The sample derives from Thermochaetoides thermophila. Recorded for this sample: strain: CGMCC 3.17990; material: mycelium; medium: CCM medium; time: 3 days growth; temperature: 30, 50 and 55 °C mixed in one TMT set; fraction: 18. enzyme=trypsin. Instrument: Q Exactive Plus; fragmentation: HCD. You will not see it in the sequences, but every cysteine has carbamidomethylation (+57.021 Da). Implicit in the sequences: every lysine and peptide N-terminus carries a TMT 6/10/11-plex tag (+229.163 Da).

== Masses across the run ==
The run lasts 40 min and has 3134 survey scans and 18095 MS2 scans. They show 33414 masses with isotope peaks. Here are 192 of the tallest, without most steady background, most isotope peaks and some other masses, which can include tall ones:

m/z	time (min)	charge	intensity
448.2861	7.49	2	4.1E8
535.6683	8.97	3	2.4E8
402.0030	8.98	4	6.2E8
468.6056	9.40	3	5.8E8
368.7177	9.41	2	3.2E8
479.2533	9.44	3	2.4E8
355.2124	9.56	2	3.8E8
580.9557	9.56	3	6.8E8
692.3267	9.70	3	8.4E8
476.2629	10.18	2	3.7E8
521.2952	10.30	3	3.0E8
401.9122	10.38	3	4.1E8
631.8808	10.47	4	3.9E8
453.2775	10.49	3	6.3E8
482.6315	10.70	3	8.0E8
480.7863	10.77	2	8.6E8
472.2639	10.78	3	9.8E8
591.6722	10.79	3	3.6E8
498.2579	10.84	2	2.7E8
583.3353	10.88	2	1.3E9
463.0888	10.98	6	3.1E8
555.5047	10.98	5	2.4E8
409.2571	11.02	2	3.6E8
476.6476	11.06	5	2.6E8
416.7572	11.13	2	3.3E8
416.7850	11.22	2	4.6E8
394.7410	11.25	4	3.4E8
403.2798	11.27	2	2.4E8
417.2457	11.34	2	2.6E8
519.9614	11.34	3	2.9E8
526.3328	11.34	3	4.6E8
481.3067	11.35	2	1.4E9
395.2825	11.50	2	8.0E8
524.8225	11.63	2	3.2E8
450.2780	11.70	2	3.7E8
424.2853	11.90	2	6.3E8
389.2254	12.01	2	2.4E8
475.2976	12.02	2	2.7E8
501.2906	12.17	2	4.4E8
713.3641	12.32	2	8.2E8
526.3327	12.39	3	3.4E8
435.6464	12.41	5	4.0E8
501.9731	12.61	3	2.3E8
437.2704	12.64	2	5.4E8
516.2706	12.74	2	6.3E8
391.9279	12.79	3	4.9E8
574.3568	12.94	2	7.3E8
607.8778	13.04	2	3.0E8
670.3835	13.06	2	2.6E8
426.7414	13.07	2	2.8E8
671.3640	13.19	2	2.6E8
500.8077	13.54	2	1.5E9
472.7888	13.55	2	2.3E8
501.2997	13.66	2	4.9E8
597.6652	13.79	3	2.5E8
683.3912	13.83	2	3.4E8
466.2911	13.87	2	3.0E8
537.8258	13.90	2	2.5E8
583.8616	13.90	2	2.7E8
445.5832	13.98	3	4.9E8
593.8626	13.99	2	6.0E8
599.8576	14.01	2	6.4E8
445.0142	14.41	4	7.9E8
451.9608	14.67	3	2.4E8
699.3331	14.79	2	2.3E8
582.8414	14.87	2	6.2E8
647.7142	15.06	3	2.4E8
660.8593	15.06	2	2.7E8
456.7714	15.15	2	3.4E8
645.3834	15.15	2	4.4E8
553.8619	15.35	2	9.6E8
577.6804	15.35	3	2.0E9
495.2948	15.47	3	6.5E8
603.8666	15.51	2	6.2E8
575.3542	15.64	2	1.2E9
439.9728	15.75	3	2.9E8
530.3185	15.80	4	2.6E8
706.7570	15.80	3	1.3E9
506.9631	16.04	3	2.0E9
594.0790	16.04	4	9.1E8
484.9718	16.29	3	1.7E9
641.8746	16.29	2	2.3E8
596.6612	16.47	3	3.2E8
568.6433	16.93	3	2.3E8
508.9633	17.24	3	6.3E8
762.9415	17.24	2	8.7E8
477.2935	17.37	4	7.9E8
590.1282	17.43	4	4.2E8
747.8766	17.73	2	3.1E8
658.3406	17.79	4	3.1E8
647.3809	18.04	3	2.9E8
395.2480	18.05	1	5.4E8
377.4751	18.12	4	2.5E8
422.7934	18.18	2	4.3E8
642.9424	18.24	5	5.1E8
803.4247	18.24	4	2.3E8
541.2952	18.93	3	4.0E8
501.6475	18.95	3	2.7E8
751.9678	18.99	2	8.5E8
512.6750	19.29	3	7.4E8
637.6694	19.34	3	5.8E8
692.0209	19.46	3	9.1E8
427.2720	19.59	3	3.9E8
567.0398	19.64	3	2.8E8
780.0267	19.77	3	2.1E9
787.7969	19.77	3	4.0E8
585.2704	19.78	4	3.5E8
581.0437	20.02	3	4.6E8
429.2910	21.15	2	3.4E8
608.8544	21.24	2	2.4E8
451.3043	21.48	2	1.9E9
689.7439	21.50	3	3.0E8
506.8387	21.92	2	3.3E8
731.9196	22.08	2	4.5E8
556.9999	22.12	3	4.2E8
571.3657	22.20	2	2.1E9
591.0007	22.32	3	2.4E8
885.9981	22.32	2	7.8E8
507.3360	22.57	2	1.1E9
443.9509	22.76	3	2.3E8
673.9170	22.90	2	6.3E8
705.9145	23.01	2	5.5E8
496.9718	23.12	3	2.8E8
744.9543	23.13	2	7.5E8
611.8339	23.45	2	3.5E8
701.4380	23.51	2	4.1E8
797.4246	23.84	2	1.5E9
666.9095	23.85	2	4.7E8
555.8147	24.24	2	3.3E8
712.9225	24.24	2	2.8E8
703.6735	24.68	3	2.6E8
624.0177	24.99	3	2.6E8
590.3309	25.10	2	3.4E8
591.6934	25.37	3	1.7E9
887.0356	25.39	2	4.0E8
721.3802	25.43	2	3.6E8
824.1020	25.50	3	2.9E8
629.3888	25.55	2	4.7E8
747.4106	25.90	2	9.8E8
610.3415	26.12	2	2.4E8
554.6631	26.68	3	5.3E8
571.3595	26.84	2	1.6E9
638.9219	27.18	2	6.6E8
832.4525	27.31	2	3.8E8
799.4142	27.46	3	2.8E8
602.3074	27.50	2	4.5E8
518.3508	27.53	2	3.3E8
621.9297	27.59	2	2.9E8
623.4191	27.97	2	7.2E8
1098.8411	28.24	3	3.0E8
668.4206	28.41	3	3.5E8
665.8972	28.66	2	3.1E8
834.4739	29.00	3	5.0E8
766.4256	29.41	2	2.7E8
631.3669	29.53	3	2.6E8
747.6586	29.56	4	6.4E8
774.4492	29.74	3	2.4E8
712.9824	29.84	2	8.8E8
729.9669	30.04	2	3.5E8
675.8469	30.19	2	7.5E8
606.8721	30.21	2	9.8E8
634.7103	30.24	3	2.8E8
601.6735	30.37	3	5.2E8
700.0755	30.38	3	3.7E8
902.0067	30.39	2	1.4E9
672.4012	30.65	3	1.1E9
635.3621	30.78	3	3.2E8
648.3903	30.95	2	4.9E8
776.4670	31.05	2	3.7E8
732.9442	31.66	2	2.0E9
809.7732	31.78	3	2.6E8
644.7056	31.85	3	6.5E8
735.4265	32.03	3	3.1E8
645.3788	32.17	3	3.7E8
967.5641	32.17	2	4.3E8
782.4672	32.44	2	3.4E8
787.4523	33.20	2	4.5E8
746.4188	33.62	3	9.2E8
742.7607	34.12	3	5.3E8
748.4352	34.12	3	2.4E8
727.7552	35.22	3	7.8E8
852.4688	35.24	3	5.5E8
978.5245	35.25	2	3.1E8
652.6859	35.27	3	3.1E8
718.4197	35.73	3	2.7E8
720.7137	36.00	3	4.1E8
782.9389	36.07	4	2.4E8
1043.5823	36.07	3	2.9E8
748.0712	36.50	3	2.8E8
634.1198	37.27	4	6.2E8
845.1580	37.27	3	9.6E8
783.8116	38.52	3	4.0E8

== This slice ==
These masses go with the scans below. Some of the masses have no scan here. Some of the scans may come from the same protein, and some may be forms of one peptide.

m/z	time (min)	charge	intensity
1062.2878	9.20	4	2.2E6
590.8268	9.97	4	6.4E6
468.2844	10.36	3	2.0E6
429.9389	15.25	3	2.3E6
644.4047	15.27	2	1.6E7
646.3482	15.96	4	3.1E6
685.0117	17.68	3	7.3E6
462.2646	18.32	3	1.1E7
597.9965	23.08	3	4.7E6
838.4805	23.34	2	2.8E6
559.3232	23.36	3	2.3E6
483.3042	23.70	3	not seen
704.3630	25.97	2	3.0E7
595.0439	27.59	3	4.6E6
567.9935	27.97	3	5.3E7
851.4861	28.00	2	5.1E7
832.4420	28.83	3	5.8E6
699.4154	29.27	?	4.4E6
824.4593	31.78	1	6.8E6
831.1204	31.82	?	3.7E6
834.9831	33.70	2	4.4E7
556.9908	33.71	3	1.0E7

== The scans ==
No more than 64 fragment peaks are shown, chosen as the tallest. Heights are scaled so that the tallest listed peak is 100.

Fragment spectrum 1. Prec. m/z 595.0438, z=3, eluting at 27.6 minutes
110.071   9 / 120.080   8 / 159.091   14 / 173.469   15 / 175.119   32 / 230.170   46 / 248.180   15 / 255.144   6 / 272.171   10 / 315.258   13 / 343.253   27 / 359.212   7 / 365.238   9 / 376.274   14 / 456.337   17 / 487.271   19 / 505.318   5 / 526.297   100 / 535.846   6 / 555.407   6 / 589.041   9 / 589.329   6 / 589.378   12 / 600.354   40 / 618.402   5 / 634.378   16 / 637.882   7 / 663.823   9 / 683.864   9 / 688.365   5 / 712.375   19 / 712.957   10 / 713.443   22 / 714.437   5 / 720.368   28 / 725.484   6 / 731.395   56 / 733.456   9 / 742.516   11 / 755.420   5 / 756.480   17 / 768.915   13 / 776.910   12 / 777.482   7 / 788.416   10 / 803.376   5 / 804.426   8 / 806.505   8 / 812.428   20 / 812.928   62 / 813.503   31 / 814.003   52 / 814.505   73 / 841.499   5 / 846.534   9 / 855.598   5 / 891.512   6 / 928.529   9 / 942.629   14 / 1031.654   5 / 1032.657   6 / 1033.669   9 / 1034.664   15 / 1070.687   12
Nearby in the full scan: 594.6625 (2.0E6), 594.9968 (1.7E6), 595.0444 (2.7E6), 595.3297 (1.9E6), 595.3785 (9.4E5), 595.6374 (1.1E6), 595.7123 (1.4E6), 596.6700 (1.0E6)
Candidates, best first:
1. EQLIQSILKPR: 0.99
Source protein: Pentatricopeptide repeat-containing protein (CTHT_0071570, G0SFP2, Chaetomium thermophilum)
Peaks accounted for:
ion	m/z
y1	175.12
cleaved tag	230.17
y2-17	255.14
y2	272.17
b1	359.21
b2	487.27
y7^2+	535.85
p-18^3+	589.04
p-18^3+ isotope	589.38
b3	600.35
y10^2+	712.96
b4	713.44
y4-17	725.48
y4	742.52
b9^2+	756.48
a5	813.50
b5	841.50
y5	855.60
b6	928.53
y6	942.63
y7	1070.69

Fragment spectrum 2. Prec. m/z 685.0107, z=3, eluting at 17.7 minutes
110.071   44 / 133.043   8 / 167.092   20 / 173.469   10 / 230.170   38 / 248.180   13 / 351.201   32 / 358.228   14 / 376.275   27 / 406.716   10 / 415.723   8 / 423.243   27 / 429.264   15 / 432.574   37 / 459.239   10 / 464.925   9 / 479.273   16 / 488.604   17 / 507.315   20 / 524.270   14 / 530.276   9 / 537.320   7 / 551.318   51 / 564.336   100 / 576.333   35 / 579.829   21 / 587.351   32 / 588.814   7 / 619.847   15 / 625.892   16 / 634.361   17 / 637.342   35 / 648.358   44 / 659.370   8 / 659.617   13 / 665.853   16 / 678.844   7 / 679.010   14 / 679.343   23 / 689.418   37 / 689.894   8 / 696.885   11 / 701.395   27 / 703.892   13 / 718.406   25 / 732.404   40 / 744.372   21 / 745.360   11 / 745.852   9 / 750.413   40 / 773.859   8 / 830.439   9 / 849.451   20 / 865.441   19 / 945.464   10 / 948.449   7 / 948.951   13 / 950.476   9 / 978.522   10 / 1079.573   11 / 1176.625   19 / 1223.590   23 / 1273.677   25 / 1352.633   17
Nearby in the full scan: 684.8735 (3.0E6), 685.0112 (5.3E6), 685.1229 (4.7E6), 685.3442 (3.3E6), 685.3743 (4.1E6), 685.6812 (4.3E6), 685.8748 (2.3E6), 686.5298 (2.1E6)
Candidates, best first:
1. QAFLCTGTDEHGMK: 0.99
Source protein: Probable methionine--tRNA ligase, mitochondrial (CTHT_0061510, G0SFC0, Chaetomium thermophilum)
Peaks accounted for:
ion	m/z
immonium H	110.07
immonium C(cam)	133.04
cleaved tag	230.17
y4^2+	351.20
b1	358.23
y1	376.28
y5-18^2+	406.72
y5^2+	415.72
b2	429.26
y2	507.32
y3	564.34
b3	576.33
p-18^3+	679.01
p-18^3+ isotope	679.34
b4	689.42
y4	701.40
b12^2+	773.86
y5	830.44
b5	849.45
y6	945.46
b9	1223.59
b10	1352.63

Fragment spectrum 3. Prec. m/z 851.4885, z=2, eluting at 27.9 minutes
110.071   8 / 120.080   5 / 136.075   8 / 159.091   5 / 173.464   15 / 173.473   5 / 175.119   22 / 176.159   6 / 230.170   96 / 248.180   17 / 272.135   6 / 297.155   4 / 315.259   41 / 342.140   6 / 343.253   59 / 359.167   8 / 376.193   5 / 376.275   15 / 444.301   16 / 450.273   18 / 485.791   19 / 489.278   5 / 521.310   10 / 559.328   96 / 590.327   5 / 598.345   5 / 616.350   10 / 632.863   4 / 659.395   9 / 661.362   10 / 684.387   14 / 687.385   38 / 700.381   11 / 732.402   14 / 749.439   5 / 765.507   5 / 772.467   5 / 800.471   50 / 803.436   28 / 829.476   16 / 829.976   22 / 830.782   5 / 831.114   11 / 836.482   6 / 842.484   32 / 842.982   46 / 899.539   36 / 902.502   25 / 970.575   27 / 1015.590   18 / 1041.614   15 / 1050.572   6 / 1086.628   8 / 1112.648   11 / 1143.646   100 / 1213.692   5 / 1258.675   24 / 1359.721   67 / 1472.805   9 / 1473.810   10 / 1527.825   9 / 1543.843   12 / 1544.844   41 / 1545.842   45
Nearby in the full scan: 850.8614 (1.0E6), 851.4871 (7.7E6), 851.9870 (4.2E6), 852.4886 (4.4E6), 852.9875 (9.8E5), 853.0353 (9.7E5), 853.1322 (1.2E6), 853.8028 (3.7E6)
Candidates, best first:
1. ITDGALVAAATLSNR: 0.99
Source protein: Putative heat shock protein (CTHT_0058070, G0SCQ6, Chaetomium thermophilum)
Peaks accounted for:
ion	m/z
y1	175.12
cleaved tag	230.17
y2-17	272.14
a1	315.26
b1	343.25
y3-17	359.17
y3	376.19
b2	444.30
y4	489.28
b3	559.33
y5	590.33
b4-18	598.35
b4	616.35
a5	659.40
y6	661.36
b5	687.39
y7	732.40
b6	800.47
y8	803.44
p-18^2+	842.48
p-17^2+	842.98
b7	899.54
y9	902.50
b8	970.58
y10	1015.59
b9	1041.61
y11	1086.63
b10	1112.65
y12	1143.65
b11	1213.69
y13	1258.68
y14	1359.72

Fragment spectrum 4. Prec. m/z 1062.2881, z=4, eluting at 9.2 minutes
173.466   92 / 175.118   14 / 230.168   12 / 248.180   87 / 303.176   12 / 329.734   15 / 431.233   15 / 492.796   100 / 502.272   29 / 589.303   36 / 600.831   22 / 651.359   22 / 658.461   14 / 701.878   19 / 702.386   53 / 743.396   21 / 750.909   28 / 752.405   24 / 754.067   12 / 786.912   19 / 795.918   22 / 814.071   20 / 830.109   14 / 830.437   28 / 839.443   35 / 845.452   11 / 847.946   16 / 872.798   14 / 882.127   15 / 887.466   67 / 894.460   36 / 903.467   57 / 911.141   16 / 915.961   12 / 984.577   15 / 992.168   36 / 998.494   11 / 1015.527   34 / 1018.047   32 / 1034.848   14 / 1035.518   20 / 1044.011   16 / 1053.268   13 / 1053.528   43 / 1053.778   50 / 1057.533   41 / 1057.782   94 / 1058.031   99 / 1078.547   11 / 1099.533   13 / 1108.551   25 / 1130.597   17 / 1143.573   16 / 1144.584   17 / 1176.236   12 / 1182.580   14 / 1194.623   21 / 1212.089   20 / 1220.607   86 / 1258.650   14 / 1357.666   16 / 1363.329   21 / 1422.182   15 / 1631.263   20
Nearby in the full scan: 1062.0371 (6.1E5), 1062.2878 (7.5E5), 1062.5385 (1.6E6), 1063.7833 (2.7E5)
Candidates, best first: unassigned

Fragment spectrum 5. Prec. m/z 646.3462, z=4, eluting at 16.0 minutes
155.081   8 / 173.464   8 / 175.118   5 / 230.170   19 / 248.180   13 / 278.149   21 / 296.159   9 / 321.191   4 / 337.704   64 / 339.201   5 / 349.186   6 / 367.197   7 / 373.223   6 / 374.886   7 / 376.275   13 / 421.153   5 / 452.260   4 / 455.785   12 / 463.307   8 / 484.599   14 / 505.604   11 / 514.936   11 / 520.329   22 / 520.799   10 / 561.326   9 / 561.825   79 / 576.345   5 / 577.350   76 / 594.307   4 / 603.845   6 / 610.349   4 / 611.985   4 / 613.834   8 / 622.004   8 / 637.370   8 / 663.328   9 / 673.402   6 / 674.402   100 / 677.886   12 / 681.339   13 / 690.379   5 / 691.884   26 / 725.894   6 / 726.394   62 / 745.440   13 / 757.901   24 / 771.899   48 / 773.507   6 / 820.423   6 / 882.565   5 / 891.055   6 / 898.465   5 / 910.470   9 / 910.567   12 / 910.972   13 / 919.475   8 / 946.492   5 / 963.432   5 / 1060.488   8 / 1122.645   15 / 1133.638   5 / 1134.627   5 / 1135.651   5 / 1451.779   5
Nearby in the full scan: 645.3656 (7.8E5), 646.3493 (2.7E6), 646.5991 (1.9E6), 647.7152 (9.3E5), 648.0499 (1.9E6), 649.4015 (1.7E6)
Candidates, best first:
1. WKHPDPYCPPTAPGGSK: 0.99
Source protein: NADH dehydrogenase [ubiquinone] 1 beta subcomplex subunit 9 (CTHT_0048190, G0SAY0, Chaetomium thermophilum)
Peaks accounted for:
ion	m/z
internal-PG	155.08
cleaved tag	230.17
internal-PPT-18	278.15
internal-PPT	296.16
y5^2+	337.70
internal-PPTA	367.20
y6^2+	373.22
b5^3+	374.89
y1	376.28
internal-PYC	421.15
b3^2+	455.79
y2	463.31
b8^3+	514.94
y3	520.33
y9^2+	520.80
b5^2+	561.83
y4	577.35
b6^2+	610.35
y5	674.40
b7^2+	691.88
y6	745.44
b8^2+	771.90
b2	773.51
b9^2+	820.42
a3	882.57
b11-18^2+	910.47
b3	910.57
b11-18^2+ isotope	910.97
b11^2+	919.48
b5	1122.65

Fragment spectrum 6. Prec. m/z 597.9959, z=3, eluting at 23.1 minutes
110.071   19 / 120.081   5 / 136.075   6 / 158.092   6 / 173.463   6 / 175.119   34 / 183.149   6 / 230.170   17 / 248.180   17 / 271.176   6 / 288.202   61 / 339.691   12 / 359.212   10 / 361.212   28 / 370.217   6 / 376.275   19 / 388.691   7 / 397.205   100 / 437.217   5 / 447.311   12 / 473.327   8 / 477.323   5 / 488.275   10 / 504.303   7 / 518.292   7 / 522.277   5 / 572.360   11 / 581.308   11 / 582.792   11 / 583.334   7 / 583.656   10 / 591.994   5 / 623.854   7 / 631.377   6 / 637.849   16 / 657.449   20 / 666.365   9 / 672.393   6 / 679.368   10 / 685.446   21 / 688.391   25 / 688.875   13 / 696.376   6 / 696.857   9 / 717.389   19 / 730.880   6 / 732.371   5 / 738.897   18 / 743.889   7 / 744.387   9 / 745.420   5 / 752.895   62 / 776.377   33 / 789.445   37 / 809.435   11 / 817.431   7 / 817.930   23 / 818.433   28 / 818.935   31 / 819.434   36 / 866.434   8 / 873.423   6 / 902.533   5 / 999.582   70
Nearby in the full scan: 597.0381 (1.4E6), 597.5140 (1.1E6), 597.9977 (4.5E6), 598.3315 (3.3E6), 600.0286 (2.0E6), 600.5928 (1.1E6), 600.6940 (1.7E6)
Candidates, best first:
1. EYRDPITGLTELR: 0.99
Source protein: Putative exosome 3'->5 protein (CTHT_0062250, G0SE33, Chaetomium thermophilum)
Peaks accounted for:
ion	m/z
immonium Y	136.08
y1-17	158.09
y1	175.12
cleaved tag	230.17
y2-17	271.18
y2	288.20
b3^2+	339.69
b1	359.21
b4-17^2+	388.69
b4^2+	397.21
b5-17^2+	437.22
y4	518.29
b2	522.28
b8^2+	581.31
p-18^3+	591.99
y5	631.38
b9^2+	637.85
b10-18^2+	679.37
y6	688.39
y12^2+	717.39
b11-18^2+	743.89
b11-17^2+	744.39
b11^2+	752.90
b4-17	776.38
y7	789.45
b12^2+	809.44
b5-17	873.42
y8	902.53
y9	999.58

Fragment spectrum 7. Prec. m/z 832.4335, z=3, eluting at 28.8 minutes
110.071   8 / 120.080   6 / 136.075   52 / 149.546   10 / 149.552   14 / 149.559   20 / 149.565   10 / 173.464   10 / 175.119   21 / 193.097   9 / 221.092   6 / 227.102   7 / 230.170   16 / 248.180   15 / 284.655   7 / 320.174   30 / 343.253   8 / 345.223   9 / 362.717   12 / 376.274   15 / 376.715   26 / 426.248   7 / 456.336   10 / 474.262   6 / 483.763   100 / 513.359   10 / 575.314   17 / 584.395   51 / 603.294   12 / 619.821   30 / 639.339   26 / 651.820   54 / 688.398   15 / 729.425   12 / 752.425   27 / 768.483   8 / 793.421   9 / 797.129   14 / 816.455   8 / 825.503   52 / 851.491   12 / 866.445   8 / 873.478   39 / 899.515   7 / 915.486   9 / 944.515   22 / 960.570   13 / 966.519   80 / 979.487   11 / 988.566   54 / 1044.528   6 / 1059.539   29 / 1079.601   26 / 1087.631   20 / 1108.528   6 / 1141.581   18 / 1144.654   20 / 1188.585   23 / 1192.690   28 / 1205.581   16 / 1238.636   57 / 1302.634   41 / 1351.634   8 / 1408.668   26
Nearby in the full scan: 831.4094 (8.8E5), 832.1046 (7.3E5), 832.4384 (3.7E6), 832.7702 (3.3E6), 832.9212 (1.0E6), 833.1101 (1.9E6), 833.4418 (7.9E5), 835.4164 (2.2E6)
Candidates, best first:
1. LIGAPSGYVGYEDAGQLTEAVR: 0.99
Source protein: Putative heat shock protein (CTHT_0058070, G0SCQ6, Chaetomium thermophilum)
Peaks accounted for:
ion	m/z
immonium Y	136.08
y1	175.12
cleaved tag	230.17
b1	343.25
y3	345.22
b2	456.34
y4	474.26
b3	513.36
y5	575.31
b4	584.40
y6	688.40
b6	768.48
y7	816.46
b7	825.50
y8	873.48
y9	944.52
a8	960.57
b8	988.57
y10	1059.54
b9	1087.63
b10	1144.65
y11	1188.59
y12	1351.63
y13	1408.67
Probably mixed in: HSNALVDILPPEADSSIAM[Oxidation]LR (3+), giving b4 639.34, b5 752.43, y7 793.42, b6 851.49, b7 966.52, y9 979.49, b8 1079.60, y10 1108.53, b9 1192.69, y11 1205.58, y12 1302.63

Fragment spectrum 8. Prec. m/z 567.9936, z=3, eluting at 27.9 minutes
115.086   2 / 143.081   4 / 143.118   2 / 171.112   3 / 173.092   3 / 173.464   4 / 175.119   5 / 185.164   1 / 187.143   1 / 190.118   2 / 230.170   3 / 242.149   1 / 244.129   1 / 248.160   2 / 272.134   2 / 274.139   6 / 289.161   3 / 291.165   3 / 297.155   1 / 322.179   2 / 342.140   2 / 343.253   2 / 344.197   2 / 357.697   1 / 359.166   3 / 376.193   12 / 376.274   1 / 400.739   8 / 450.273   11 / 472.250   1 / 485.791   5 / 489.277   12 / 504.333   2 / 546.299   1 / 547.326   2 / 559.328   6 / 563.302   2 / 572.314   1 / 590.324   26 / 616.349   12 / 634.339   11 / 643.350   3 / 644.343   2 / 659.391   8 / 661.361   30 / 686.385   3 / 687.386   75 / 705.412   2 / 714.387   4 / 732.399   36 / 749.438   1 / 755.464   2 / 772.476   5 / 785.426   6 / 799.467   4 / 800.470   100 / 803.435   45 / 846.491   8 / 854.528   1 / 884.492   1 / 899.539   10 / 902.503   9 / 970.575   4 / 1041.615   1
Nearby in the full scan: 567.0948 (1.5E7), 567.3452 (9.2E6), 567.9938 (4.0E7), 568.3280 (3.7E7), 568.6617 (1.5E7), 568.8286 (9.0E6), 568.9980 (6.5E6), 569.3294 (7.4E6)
The same neutral mass as scan 3, at another charge and at about the same time. The peaks in common include scan 3's y1, y3, y4, y5, y6, y7, y8 and y9.
Candidates, best first:
1. ITDGALVAAATLSNR: 0.99
Source protein: Putative heat shock protein (CTHT_0058070, G0SCQ6, Chaetomium thermophilum)
Peaks accounted for:
ion	m/z
internal-AA-28	115.09
internal-AA	143.08
internal-VA-28	143.12
internal-VA	171.11
internal-AT	173.09
y1	175.12
cleaved tag	230.17
internal-GAL	242.15
internal-AAT	244.13
y2-17	272.13
y2	289.16
y6-18^2+	322.18
b1	343.25
y7-18^2+	357.70
y3-17	359.17
y3	376.19
y4-17	472.25
y4	489.28
b3	559.33
y5-18	572.31
y5	590.32
b4	616.35
y6-18	643.35
a5	659.39
y6	661.36
b5	687.39
y7-18	714.39
y7	732.40
a6	772.48
y8-18	785.43
b6	800.47
y8	803.44
y9-18	884.49
b7	899.54
y9	902.50
b8	970.58
b9	1041.62

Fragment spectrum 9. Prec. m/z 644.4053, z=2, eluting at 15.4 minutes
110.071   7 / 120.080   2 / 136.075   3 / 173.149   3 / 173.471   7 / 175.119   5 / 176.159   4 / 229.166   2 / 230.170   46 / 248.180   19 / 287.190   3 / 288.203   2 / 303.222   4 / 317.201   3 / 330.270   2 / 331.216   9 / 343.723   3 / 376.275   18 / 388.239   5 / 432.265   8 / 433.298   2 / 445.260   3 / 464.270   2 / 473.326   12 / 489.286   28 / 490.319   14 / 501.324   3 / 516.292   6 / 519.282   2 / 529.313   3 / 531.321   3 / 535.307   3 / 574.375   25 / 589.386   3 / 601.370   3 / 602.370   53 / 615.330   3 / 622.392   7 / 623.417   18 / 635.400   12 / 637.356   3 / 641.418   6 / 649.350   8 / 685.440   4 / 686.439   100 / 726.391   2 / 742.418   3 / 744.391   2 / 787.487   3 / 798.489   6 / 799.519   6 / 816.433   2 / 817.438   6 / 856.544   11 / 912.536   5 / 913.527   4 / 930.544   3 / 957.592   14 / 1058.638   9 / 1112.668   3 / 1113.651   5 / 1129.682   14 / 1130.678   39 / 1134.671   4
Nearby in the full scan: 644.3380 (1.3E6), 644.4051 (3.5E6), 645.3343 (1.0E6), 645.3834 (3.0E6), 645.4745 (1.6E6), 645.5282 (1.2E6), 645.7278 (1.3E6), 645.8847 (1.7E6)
Candidates, best first:
1. TTGIPVNK: 0.99
Source protein: Putative heat shock protein (CTHT_0058070, G0SCQ6, Chaetomium thermophilum)
Peaks accounted for:
ion	m/z
cleaved tag	230.17
a1	303.22
b1	331.22
y4^2+	343.72
y1	376.28
b2	432.27
b3	489.29
y2	490.32
a4	574.38
y3	589.39
b4	602.37
p-18^2+	635.40
y4	686.44
b6	798.49
y5	799.52
y6	856.54
b7	912.54
y7	957.59
Probably mixed in: SFANPAPK (2+), giving b2 464.27, y2 473.33, b3 535.31, y4 641.42, b4 649.35, b6 817.44

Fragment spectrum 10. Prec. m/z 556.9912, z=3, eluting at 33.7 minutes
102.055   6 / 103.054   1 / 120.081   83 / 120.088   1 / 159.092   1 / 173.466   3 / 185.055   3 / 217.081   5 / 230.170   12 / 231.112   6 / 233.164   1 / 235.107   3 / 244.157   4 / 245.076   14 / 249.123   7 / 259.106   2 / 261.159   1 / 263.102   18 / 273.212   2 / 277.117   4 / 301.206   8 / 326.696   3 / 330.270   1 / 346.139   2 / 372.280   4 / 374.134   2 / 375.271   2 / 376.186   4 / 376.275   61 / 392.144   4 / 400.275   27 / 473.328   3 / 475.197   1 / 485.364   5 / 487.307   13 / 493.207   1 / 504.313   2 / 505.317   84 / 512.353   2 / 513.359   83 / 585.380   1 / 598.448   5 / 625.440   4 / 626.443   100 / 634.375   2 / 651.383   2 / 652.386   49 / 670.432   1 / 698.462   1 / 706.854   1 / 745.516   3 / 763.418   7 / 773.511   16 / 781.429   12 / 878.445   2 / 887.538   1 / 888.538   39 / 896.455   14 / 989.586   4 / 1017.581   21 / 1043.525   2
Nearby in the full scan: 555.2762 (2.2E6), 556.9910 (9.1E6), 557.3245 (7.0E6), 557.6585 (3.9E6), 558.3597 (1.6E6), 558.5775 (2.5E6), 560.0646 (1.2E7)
Candidates, best first:
1. AVLLFDEFEK: 0.99
Source protein: Putative heat shock protein (CTHT_0058070, G0SCQ6, Chaetomium thermophilum)
Peaks accounted for:
ion	m/z
immonium E	102.06
immonium F	120.08
internal-DE-28	217.08
cleaved tag	230.17
internal-LF-28	233.16
internal-FD-28	235.11
y2-18^2+	244.16
internal-DE	245.08
internal-EF-28	249.12
internal-EF-18	259.11
internal-LF	261.16
internal-FD	263.10
a1	273.21
internal-EF	277.12
b1	301.21
y3^2+	326.70
a2	372.28
internal-FDE-18	374.13
internal-LFD	376.19
y1	376.28
internal-FDE	392.14
b2	400.28
a3	485.36
y2-18	487.31
y2	505.32
b3	513.36
a4	598.45
b4	626.44
y3-18	634.38
y3	652.39
a5	745.52
y4-18	763.42
b5	773.51
y4	781.43
y5-18	878.45
b6	888.54
y5	896.46
a7	989.59
b7	1017.58
y6	1043.53

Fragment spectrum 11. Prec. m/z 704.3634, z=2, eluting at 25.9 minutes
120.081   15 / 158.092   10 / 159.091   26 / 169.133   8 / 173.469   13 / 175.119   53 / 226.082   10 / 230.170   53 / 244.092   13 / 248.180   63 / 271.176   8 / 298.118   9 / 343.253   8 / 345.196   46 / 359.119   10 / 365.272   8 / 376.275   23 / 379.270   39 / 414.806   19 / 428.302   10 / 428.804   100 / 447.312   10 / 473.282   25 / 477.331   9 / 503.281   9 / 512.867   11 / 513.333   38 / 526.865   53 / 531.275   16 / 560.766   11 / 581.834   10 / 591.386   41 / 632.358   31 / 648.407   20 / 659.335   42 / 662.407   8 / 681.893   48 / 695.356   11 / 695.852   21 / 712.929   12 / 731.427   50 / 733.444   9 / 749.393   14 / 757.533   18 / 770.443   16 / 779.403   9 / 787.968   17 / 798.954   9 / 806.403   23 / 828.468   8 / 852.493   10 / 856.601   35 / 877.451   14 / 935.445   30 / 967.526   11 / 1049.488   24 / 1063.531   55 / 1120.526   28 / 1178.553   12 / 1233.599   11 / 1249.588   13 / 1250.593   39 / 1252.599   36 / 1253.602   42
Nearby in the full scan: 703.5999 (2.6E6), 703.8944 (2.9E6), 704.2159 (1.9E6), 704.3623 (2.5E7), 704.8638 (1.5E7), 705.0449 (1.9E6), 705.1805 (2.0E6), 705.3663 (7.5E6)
Candidates, best first:
1. DWQFENALR: 0.99
Source protein: Ubiquitin carboxyl-terminal hydrolase (CTHT_0067960, G0SGY0, Chaetomium thermophilum)
Peaks accounted for:
ion	m/z
immonium F	120.08
y1-17	158.09
immonium W	159.09
y1	175.12
cleaved tag	230.17
y2-17	271.18
b1	345.20
y4	473.28
a2	503.28
b2	531.28
b3	659.34
p-18^2+	695.36
p-17^2+	695.85
y6	749.39
b4	806.40
y7	877.45
b5	935.45
b6	1049.49
y8	1063.53
b7	1120.53
b8	1233.60

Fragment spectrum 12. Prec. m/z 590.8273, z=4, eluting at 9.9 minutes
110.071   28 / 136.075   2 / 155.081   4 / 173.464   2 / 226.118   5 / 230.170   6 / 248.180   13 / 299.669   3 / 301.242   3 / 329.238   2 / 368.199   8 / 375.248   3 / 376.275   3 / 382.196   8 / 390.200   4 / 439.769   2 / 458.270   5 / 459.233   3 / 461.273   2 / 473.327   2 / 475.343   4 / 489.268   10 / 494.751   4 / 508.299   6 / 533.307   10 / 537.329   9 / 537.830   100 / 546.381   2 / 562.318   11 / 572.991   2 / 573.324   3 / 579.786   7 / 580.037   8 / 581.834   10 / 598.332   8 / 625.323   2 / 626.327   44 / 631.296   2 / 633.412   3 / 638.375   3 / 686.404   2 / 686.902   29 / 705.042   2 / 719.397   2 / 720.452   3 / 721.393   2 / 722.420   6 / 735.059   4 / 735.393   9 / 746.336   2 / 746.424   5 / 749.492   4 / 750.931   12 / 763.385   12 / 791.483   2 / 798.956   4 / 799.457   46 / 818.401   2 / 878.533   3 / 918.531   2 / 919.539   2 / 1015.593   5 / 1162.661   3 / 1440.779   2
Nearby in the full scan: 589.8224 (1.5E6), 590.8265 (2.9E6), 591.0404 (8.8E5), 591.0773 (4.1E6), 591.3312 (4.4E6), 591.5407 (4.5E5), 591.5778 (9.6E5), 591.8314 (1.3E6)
Candidates, best first: no peptide assigned

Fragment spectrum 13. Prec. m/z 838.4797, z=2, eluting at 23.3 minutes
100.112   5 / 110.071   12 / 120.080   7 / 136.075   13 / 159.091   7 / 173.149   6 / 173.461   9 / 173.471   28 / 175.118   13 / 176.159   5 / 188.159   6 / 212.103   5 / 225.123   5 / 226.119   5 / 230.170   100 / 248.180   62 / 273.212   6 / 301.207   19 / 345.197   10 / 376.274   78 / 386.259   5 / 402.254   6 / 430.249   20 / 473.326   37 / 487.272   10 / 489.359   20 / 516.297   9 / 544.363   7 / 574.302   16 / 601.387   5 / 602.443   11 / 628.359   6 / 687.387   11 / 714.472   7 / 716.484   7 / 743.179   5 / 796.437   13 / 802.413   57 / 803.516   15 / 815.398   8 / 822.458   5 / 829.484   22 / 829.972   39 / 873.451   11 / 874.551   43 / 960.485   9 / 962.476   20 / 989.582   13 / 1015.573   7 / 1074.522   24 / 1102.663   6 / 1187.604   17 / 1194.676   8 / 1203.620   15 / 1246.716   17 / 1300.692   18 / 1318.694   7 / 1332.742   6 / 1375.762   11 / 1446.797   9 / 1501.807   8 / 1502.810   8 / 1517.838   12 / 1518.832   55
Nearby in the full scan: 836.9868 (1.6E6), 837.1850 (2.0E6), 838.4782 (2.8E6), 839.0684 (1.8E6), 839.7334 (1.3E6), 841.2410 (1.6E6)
Candidates, best first:
1. AEGSIDASNLLK: 0.99
Source protein: Putative heat shock protein (CTHT_0058070, G0SCQ6, Chaetomium thermophilum)
Peaks accounted for:
ion	m/z
cleaved tag	230.17
a1	273.21
b1	301.21
y1	376.27
a2	402.25
b2	430.25
b3	487.27
y2	489.36
b4	574.30
y3	602.44
b5	687.39
y4	716.48
b6	802.41
y5	803.52
p-18^2+	829.48
p-17^2+	829.97
b7	873.45
y6	874.55
b8	960.49
y7	989.58
b9	1074.52
y8	1102.66
b10	1187.60
y10	1246.72
b11	1300.69
y11	1375.76

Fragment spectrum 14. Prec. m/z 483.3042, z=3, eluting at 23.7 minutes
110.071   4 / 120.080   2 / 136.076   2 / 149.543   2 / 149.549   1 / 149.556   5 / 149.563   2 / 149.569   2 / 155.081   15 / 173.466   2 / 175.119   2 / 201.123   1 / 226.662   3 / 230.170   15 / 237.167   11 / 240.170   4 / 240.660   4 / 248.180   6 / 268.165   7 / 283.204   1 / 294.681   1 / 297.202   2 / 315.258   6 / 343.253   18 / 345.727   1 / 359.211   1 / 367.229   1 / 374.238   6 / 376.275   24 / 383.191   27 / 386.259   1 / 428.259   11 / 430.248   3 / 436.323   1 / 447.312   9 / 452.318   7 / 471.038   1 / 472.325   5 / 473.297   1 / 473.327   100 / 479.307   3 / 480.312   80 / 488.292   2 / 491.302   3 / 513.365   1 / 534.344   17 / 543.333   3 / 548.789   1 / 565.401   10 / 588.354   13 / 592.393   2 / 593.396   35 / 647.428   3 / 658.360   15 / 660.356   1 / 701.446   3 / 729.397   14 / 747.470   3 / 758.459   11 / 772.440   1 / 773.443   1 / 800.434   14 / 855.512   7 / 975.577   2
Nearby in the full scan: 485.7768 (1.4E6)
Candidates, best first:
1. IHIPGLDPK: 0.99
Source protein: 6-phosphofructo-2-kinase/fructose-2, 6-bisphosphatase-like protein (CTHT_0028610, G0S7S1, Chaetomium thermophilum)
Peaks accounted for:
ion	m/z
immonium H	110.07
internal-PG	155.08
cleaved tag	230.17
y2^2+	237.17
b2^2+	240.66
internal-IPG	268.17
y3^2+	294.68
b3^2+	297.20
a1	315.26
b1	343.25
b4^2+	345.73
b5^2+	374.24
y1	376.28
internal-PGLD	383.19
y6^2+	428.26
a2	452.32
y2	473.33
b2	480.31
b7^2+	488.29
a3	565.40
y3	588.35
b3	593.40
b5	747.47
y5	758.46
y6	855.51
b7	975.58

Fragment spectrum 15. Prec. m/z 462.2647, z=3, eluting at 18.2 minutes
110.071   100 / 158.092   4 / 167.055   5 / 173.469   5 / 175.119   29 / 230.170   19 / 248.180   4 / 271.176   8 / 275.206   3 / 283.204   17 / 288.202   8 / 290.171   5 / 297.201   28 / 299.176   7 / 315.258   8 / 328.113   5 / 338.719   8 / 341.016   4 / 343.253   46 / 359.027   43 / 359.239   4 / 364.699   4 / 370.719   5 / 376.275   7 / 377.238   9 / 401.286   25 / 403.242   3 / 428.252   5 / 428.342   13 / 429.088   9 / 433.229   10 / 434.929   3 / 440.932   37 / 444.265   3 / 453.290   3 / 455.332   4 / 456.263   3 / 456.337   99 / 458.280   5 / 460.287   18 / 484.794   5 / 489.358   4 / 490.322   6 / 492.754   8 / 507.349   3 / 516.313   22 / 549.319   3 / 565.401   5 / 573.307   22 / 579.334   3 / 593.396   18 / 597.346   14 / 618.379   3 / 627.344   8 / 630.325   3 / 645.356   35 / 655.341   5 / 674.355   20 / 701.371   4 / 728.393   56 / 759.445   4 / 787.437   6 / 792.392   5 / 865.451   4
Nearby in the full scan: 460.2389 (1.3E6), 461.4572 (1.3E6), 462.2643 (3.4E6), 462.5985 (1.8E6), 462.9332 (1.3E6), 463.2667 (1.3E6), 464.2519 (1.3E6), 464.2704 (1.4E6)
Candidates, best first:
1. LIHM[Oxidation]EDILR: 0.99
Source protein: Putative heat shock protein (CTHT_0058070, G0SCQ6, Chaetomium thermophilum)
Peaks accounted for:
ion	m/z
immonium H	110.07
y1-17	158.09
y1	175.12
cleaved tag	230.17
y2-17	271.18
y2	288.20
b3^2+	297.20
a1	315.26
b1	343.25
b4^2+	370.72
y3	401.29
a2	428.34
p-64^3+	440.93
p-18^3+	456.26
b2	456.34
b6^2+	492.75
y4	516.31
a3	565.40
b3	593.40
y5-18	627.34
y5	645.36
y6-64	728.39
y6	792.39
y7-64	865.45
Probably mixed in: LDDTIHTALR (3+), giving y3 359.24, b2 458.28, y4 460.29, b3 573.31, y5 597.35, b4 674.36, b5 787.44

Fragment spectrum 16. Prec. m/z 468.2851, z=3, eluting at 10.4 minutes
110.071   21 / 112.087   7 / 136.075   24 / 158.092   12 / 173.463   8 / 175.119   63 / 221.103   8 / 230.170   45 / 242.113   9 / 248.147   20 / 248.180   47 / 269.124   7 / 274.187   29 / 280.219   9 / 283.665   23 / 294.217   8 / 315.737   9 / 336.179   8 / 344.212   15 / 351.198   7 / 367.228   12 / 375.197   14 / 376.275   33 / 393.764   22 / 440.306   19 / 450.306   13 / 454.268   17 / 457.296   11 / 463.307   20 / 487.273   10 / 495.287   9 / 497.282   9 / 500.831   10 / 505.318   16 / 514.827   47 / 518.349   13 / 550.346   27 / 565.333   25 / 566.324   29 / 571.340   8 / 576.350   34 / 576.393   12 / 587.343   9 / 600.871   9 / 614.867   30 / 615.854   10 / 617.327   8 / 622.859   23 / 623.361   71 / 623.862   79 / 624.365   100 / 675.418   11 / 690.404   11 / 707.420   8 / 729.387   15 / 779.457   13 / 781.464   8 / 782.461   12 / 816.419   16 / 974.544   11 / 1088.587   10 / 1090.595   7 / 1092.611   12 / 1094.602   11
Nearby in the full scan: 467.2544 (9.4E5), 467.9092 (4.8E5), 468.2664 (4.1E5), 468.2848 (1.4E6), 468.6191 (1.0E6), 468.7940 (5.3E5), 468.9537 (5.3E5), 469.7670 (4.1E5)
Candidates, best first:
1. KAQLEAER: 0.99
Source protein: Putative pre-mRNA splicing protein (CTHT_0029350, G0S847, Chaetomium thermophilum)
Peaks accounted for:
ion	m/z
immonium R-17	112.09
y1-17	158.09
y1	175.12
cleaved tag	230.17
b1^2+	294.22
y3	375.20
b3^2+	393.76
b4^2+	450.31
b5^2+	514.83
b6^2+	550.35
b7^2+	614.87
y5	617.33
y7	816.42

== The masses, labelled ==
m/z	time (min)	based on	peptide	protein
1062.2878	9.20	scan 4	unassigned	-
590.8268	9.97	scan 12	unassigned	-
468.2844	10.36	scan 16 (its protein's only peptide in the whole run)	KAQLEAER	Putative pre-mRNA splicing protein (G0S847) (rests on one peptide)
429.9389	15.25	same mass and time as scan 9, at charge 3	TTGIPVNK	Putative heat shock protein (G0SCQ6)
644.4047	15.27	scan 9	TTGIPVNK	Putative heat shock protein (G0SCQ6)
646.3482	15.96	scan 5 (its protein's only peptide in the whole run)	WKHPDPYCPPTAPGGSK	NADH dehydrogenase [ubiquinone] 1 beta subcomplex subunit 9 (G0SAY0) (rests on one peptide)
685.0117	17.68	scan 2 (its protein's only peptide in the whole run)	QAFLCTGTDEHGMK	Probable methionine--tRNA ligase, mitochondrial (G0SFC0) (rests on one peptide)
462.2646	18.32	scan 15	LIHM[Oxidation]EDILR	Putative heat shock protein (G0SCQ6)
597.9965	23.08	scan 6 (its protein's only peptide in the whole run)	EYRDPITGLTELR	Putative exosome 3'->5 protein (G0SE33) (rests on one peptide)
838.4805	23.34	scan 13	AEGSIDASNLLK	Putative heat shock protein (G0SCQ6)
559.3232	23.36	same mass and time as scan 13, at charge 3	AEGSIDASNLLK	Putative heat shock protein (G0SCQ6)
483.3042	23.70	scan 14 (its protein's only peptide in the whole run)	IHIPGLDPK	6-phosphofructo-2-kinase/fructose-2, 6-bisphosphatase-like protein (G0S7S1) (rests on one peptide)
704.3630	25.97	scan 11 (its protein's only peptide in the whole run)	DWQFENALR	Ubiquitin carboxyl-terminal hydrolase (G0SGY0) (rests on one peptide)
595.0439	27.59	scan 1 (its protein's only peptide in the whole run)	EQLIQSILKPR	Pentatricopeptide repeat-containing protein (G0SFP2) (rests on one peptide)
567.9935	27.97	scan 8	ITDGALVAAATLSNR	Putative heat shock protein (G0SCQ6)
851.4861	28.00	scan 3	ITDGALVAAATLSNR	Putative heat shock protein (G0SCQ6)
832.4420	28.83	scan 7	LIGAPSGYVGYEDAGQLTEAVR	Putative heat shock protein (G0SCQ6)
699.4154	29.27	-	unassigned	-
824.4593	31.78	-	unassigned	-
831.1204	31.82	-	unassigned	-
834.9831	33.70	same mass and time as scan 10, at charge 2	AVLLFDEFEK	Putative heat shock protein (G0SCQ6)
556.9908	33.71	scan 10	AVLLFDEFEK	Putative heat shock protein (G0SCQ6)

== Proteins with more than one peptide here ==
- Scans 3, 7, 8, 9, 10, 13 and 15: 6 peptides of Putative heat shock protein (CTHT_0058070, G0SCQ6, Chaetomium thermophilum). These scans cover residues 211-222, 286-300, 463-470, 479-487, 566-587 and 592-601 of its 802 residues.